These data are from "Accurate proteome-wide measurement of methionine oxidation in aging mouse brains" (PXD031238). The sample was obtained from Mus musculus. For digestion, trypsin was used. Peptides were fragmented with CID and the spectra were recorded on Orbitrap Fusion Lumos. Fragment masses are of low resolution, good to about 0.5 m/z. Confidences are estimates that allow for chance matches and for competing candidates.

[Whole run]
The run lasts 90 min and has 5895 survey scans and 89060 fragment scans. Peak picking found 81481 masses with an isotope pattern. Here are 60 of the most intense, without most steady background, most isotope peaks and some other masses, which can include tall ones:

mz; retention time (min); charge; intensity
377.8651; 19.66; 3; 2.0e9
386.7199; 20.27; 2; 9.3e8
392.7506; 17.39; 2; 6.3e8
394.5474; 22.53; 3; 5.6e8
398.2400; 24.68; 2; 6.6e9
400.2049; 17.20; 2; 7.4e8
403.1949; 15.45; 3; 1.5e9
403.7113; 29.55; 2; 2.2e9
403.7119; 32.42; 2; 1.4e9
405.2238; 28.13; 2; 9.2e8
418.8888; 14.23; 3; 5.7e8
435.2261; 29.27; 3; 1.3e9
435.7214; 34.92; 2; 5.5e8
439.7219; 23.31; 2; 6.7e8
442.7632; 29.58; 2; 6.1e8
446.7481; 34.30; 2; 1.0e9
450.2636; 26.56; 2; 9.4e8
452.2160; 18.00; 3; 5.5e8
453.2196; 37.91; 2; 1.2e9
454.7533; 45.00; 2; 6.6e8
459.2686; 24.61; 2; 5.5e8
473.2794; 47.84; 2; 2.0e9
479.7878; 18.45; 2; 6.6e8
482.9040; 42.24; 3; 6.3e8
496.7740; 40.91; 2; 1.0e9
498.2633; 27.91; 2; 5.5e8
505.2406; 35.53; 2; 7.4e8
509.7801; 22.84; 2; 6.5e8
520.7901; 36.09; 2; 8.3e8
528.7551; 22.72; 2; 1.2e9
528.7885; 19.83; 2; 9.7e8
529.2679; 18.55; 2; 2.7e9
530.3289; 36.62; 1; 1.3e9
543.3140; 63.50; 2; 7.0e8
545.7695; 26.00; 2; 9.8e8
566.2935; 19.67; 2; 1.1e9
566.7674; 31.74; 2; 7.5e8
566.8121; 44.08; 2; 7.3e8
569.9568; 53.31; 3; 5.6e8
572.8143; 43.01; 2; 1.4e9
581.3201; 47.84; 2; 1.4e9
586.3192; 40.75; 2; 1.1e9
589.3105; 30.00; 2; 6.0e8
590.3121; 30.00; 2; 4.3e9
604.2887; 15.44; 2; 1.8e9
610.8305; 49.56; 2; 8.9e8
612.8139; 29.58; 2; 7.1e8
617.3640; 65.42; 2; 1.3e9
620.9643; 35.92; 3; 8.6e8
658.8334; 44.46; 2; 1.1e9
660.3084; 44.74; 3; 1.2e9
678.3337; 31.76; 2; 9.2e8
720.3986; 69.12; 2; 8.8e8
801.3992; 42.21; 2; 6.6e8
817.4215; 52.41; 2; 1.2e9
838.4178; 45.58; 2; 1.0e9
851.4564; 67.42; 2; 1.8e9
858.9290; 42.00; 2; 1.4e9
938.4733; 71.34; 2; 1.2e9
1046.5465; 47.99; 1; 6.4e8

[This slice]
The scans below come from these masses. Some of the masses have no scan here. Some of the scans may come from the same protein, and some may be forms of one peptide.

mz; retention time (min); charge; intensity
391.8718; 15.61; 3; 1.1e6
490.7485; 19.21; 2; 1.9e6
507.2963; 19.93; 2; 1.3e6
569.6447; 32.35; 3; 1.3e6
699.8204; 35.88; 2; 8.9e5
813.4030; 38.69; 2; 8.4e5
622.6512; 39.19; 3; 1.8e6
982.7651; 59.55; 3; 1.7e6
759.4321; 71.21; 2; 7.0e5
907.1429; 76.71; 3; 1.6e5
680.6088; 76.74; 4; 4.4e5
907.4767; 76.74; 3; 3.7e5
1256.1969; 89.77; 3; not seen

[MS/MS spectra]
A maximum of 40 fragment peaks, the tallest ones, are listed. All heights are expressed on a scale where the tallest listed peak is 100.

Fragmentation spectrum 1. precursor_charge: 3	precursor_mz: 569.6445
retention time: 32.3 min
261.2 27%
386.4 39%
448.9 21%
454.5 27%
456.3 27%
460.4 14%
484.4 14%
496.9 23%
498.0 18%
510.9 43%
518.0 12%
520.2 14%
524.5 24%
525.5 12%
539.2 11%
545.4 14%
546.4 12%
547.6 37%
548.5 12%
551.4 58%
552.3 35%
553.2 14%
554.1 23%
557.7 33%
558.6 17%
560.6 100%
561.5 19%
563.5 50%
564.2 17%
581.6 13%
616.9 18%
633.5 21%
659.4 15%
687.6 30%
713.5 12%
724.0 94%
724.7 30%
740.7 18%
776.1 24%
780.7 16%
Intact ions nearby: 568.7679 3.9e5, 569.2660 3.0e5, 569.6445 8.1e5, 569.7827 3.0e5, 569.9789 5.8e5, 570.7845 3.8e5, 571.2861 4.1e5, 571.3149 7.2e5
Call: GVAVDRN[Deamidated]GHIIVVDNK [95%]
Protein: Tripartite motif-containing protein 3 (Trim3, Q9R1R2)
Assigned peaks:
ion	m/z
y2+ +NK	261.2
y6+	687.6
y11++	633.5
y13++ +VD	740.7
y14++ +A	776.1
y14+++	518.0
b7+	713.5
b9++ +GH	454.5
b10++ +I	510.9
b12++ +IV	616.9
b14++ +VD	724.0

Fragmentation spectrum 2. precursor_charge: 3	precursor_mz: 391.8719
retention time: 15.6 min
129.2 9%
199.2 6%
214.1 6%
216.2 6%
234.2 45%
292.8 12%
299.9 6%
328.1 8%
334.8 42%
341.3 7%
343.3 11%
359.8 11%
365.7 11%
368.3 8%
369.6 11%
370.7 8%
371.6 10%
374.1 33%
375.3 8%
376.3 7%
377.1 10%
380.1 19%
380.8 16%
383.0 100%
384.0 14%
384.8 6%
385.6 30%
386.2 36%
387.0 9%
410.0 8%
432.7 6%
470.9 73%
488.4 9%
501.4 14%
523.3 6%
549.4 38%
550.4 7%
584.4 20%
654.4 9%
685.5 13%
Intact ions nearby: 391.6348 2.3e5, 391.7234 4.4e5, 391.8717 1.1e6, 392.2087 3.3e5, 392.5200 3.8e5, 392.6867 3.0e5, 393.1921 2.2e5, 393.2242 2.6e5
Call: ATHVPYRDSK [95%]
Protein: Kinesin-like protein KIF21A (Kif21a, Q9QXL2)
Assigned peaks:
ion	m/z
y2+ +SK	234.2
y6++	383.0
y7++ +V	432.7
y8++ +H	501.4
y9+++ +T	368.3
b8++	470.9
b9+++ +S	343.3
y1-H2O+	129.2
y2-H2O+	216.2
y5++ or y8+++	334.8
precursor-H2O+++	386.2

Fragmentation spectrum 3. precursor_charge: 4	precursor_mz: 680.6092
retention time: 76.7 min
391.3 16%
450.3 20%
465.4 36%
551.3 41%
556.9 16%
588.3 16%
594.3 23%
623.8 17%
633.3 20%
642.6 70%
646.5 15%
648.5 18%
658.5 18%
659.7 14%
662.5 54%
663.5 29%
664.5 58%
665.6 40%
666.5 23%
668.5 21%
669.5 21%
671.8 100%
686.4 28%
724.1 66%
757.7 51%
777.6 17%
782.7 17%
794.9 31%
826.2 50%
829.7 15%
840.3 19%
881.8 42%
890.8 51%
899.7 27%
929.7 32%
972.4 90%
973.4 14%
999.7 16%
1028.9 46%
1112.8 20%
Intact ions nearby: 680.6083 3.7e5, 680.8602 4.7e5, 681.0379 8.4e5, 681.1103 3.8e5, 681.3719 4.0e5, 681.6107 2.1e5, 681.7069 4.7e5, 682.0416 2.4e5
Call: KLNVSSDTIQHGVEGLTYLLTESSK [90%]
Protein: COMM domain-containing protein 2 (Commd2, Q8BXC6)
Assigned peaks:
ion	m/z
y4+	450.3
y5+ +T	551.3
y6+ +L	664.5
y7+ +L	777.6
y16++	881.8
b16++	840.3
b17++ +T	890.8
b17+++	594.3
b18++ +Y	972.4
b18+++	648.5
b19++ +L	1028.9
b19+++	686.4
b20+++ +L	724.1
b21+++ +T	757.7
b23+++ +ES	829.7
y16+++ or b17-H2O+++	588.3

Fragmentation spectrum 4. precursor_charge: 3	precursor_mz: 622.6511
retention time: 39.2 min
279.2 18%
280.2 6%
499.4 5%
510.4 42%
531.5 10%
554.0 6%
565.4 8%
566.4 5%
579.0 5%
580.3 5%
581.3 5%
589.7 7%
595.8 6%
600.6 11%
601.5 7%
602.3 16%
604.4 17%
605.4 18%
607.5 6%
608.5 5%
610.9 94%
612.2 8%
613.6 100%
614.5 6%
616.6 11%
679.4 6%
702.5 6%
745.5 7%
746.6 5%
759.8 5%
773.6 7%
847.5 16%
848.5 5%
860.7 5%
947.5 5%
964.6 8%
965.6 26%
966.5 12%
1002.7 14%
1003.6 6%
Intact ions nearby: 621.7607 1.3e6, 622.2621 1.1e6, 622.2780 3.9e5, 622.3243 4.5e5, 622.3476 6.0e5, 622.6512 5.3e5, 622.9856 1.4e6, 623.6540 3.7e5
Call: GSLGKDTTSPM[Oxidation]ELAALEK picked at isotope +2 [45%]; else other [55%]
Protein: Phosphofurin acidic cluster sorting protein 1 (Pacs1, Q8K212), if the peptide is right
Assigned peaks:
ion	m/z
y5+	531.5
y7+ +EL	773.6
y16++	860.7
b9+	847.5
b12++ +PM[Oxidation]E	610.9
b9+ isotope	848.5

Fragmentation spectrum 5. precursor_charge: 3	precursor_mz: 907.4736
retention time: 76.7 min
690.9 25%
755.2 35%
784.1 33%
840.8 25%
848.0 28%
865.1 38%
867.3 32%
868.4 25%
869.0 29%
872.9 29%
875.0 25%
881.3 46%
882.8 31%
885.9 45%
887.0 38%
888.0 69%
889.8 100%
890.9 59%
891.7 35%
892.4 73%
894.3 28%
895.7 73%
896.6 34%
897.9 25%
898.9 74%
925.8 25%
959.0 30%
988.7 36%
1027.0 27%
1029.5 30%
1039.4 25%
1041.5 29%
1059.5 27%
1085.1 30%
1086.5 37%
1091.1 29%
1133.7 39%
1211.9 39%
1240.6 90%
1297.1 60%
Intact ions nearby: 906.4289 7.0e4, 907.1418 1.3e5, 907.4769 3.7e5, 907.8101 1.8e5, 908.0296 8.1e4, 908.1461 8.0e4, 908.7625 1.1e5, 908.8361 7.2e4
Call: KLN[Deamidated]VSSDTIQHGVEGLTYLLTESSK [35%]; else KLNVSSDTIQ[Deamidated]HGVEGLTYLLTESSK [25%]; else other [40%]
Protein: COMM domain-containing protein 2 (Commd2, Q8BXC6), if the peptide is right
Assigned peaks for the first candidate:
ion	m/z
y9+	1041.5
y11+ +GL	1211.9
y16++	881.3
y18++ +TI	988.7
y24++	1297.1
y24+++	865.1
b13++	690.9
b14++ +E	755.2
b15++ +G	784.1
b16++ +L	840.8
b19++ +TYL	1029.5
a10+	1059.5

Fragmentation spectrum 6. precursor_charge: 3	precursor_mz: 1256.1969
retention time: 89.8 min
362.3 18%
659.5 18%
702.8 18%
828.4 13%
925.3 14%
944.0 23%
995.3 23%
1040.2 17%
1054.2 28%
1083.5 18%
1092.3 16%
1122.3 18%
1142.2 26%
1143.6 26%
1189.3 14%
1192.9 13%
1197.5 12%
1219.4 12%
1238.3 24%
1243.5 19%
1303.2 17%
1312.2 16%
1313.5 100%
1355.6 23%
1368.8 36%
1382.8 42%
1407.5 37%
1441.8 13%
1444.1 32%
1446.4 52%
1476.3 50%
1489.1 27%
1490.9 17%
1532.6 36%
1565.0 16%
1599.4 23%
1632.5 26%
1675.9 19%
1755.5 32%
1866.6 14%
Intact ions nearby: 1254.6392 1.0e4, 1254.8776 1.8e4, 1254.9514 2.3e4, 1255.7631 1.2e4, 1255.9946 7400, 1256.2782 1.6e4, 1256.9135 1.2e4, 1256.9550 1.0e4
Call: no reliable match

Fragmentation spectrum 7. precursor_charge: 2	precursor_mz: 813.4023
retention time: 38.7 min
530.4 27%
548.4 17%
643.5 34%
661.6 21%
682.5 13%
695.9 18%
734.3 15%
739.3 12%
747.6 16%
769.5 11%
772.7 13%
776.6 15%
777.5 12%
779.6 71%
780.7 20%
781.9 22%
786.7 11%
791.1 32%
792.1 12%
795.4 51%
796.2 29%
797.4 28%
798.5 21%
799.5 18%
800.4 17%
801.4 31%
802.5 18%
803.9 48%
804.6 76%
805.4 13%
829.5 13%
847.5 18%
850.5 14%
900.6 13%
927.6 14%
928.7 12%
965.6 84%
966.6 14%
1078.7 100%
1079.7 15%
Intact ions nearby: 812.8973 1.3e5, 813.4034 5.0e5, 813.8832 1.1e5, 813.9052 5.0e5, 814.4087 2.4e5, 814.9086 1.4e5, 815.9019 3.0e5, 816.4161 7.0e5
Call: VYATILN[Deamidated]AGTNTDGSK [85%]; else other [15%]
Protein: Fatty acid synthase (Fasn, P19096)
Assigned peaks:
ion	m/z
y8+	779.6
y9+ +A	850.5
y10+ +N[Deamidated]	965.6
y11+ +L	1078.7
y14++ +ATI	682.5
b5+	548.4
b6+ +L	661.6
b7+ +N[Deamidated]	776.6
b8+ +A	847.5
b5-H2O+	530.4
b6-H2O+	643.5
b8-H2O+	829.5
precursor-H2O++	804.6
y8+ isotope	780.7
y10+ isotope	966.6
y11+ isotope	1079.7

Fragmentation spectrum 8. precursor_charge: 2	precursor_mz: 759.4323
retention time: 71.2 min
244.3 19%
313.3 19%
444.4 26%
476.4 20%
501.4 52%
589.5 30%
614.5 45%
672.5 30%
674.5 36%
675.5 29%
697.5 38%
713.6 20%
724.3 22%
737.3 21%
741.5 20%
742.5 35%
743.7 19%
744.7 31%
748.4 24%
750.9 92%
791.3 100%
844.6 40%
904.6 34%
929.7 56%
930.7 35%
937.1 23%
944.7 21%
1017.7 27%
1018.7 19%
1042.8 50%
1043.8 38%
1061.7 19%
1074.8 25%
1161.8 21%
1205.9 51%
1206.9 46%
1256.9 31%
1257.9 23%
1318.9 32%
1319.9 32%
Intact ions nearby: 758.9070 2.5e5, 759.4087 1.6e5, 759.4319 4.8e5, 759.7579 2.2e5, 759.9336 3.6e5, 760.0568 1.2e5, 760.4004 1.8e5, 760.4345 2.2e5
Call: AQLYIDTVIGSLPK [99%]
Protein: Protein DENND6B (Dennd6b, Q9D9V7)
Assigned peaks:
ion	m/z
y2+ +PK	244.3
y4+ +SL	444.4
y5+ +G	501.4
y6+ +I	614.5
y7+ +V	713.6
y9+ +DT	929.7
y10+ +I	1042.8
y11+ +Y	1205.9
y12+ +L	1318.9
y13++ +Q	724.3
b3+ +AQL	313.3
b4+ +Y	476.4
b5+ +I	589.5
b8+ +DTV	904.6
b9+ +I	1017.7
b10+ +G	1074.8
b11+ +S	1161.8
precursor-H2O++	750.9
y9+ isotope	930.7
b9+ isotope	1018.7
y10+ isotope	1043.8
y11+ isotope	1206.9
y12+ isotope	1319.9

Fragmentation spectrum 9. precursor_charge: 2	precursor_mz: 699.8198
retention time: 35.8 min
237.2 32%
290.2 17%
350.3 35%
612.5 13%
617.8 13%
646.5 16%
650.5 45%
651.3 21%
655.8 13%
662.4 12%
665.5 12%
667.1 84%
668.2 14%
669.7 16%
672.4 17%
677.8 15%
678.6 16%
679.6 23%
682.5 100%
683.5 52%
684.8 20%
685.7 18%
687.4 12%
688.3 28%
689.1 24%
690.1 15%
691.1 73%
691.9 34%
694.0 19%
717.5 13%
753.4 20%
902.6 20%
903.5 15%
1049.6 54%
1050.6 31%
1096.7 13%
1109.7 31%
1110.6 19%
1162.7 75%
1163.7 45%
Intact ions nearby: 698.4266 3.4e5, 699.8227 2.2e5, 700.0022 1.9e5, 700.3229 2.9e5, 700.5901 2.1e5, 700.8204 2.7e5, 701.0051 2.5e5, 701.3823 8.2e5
Call: VHLFM[Oxidation]AGGYDDR picked at isotope +2 [40%]; else other [60%]
Protein: Alpha-1,3/1,6-mannosyltransferase ALG2 (Alg2, Q9DBE8), if the peptide is right
Assigned peaks:
ion	m/z
y2+ +DR	290.2
y6+	682.5
y7+ +A	753.4
b2+ +VH	237.2
b3+ +L	350.3
y6+ isotope	683.5

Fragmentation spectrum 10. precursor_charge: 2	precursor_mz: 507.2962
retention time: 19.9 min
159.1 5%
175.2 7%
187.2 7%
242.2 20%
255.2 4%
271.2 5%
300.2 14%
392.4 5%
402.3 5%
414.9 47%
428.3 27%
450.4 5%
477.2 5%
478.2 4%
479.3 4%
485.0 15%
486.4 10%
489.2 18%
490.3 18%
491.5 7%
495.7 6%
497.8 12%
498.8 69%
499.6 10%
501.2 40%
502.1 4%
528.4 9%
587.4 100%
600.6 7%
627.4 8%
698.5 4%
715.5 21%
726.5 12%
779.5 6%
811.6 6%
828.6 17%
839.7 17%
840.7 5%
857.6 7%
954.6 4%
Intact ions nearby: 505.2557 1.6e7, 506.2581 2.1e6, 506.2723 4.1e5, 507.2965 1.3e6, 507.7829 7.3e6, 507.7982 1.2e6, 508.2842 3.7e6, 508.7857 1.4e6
Call: RNQEVVLR [99%]
Protein: Kinesin-like protein KIF21A (Kif21a, Q9QXL2)
Assigned peaks:
ion	m/z
y1+ +R	175.2
y4+ +VVL	486.4
y7+ +NQE	857.6
b2+ +RN	271.2
b4+ +QE	528.4
b5+ +V	627.4
b6+ +V	726.5
b7+ +L	839.7
a6+	698.5
a7+	811.6
precursor-H2O++	498.8
b7+ isotope	840.7

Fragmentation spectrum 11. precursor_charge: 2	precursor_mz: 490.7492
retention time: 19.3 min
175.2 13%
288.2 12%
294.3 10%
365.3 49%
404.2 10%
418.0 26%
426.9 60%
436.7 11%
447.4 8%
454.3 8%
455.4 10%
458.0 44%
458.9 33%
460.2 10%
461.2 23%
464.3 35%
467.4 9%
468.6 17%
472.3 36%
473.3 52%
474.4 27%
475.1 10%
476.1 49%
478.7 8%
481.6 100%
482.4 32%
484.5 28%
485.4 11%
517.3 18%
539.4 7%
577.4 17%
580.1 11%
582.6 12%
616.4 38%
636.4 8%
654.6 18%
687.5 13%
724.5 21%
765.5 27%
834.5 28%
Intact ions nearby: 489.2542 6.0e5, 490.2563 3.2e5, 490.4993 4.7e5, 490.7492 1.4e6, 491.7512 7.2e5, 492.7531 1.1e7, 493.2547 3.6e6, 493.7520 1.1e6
Call: GAQM[Oxidation]IVAM[Oxidation]K [99%]
Protein: Protein-serine O-palmitoleoyltransferase porcupine (Porcn, Q9JJJ7)
Assigned peaks:
ion	m/z
y2+ +M[Oxidation]K	294.3
y3+ +A	365.3
y4+ +V	464.3
y5+ +I	577.4
y6+ +M[Oxidation]	724.5
y7++ +Q	426.9
b4+	404.2
b5+ +I	517.3
b6+ +V	616.4
b7+ +A	687.5
b8+ +M[Oxidation]	834.5
precursor-H2O++	481.6

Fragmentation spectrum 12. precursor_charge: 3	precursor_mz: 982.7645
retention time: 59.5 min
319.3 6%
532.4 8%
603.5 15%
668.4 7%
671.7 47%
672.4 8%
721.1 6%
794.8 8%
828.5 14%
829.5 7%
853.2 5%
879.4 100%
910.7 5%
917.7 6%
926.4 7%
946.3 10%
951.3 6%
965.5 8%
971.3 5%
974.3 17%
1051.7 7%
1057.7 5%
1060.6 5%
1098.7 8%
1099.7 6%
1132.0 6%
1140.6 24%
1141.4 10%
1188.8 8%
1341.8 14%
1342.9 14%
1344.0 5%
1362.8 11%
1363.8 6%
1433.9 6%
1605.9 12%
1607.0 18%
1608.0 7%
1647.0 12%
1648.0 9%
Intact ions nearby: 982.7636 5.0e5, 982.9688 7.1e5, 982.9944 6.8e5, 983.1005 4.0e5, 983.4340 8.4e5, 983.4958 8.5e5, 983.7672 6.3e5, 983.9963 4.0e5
Call: IEDYFPEYANYTVPEDATPDAGEDPK [60%]; else other [40%]
Protein: Guanine nucleotide-binding protein G(olf) subunit alpha (Gnal, Q8CGK7), if the peptide is right
Assigned peaks:
ion	m/z
y8+	828.5
y13+	1341.8
y13++	671.7
y14++ +V	721.1
y16++ +YT	853.2
b5+	668.4
b8+ +PEY	1057.7
b13+	1605.9
b16++ +PED	974.3
y11-NH3+	1098.7
b13-H2O++	794.8
y8+ isotope	829.5
y13+ isotope	1342.9

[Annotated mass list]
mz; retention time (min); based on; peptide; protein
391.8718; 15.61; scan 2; ATHVPYRDSK; Kif21a
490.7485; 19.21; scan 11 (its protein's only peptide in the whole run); GAQM[Oxidation]IVAM[Oxidation]K; Porcn (rests on one peptide)
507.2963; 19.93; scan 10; RNQEVVLR; Kif21a
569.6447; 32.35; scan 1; GVAVDRN[Deamidated]GHIIVVDNK; Trim3
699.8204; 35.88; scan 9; VHLFM[Oxidation]AGGYDDR picked at isotope +2 (only a guess); Alg2, if the peptide is right
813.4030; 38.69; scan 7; VYATILN[Deamidated]AGTNTDGSK; Fasn
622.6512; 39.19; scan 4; GSLGKDTTSPM[Oxidation]ELAALEK picked at isotope +2 (only a guess); Pacs1, if the peptide is right
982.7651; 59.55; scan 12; IEDYFPEYANYTVPEDATPDAGEDPK (uncertain); Gnal, if the peptide is right
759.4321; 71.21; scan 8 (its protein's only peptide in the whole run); AQLYIDTVIGSLPK; Dennd6b (rests on one peptide)
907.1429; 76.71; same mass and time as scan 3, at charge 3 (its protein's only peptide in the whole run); KLNVSSDTIQHGVEGLTYLLTESSK; Commd2 (rests on one peptide)
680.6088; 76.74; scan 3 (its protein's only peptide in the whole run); KLNVSSDTIQHGVEGLTYLLTESSK; Commd2 (rests on one peptide)
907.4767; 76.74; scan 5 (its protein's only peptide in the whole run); KLN[Deamidated]VSSDTIQHGVEGLTYLLTESSK (only a guess); Commd2, if the peptide is right (rests on one peptide)
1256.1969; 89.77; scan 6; unknown; -

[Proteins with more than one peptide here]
- Scans 2 and 10: 2 peptides of Kinesin-like protein KIF21A (Kif21a, Q9QXL2). These scans cover residues 318-327 and 819-826 of its 1672 residues.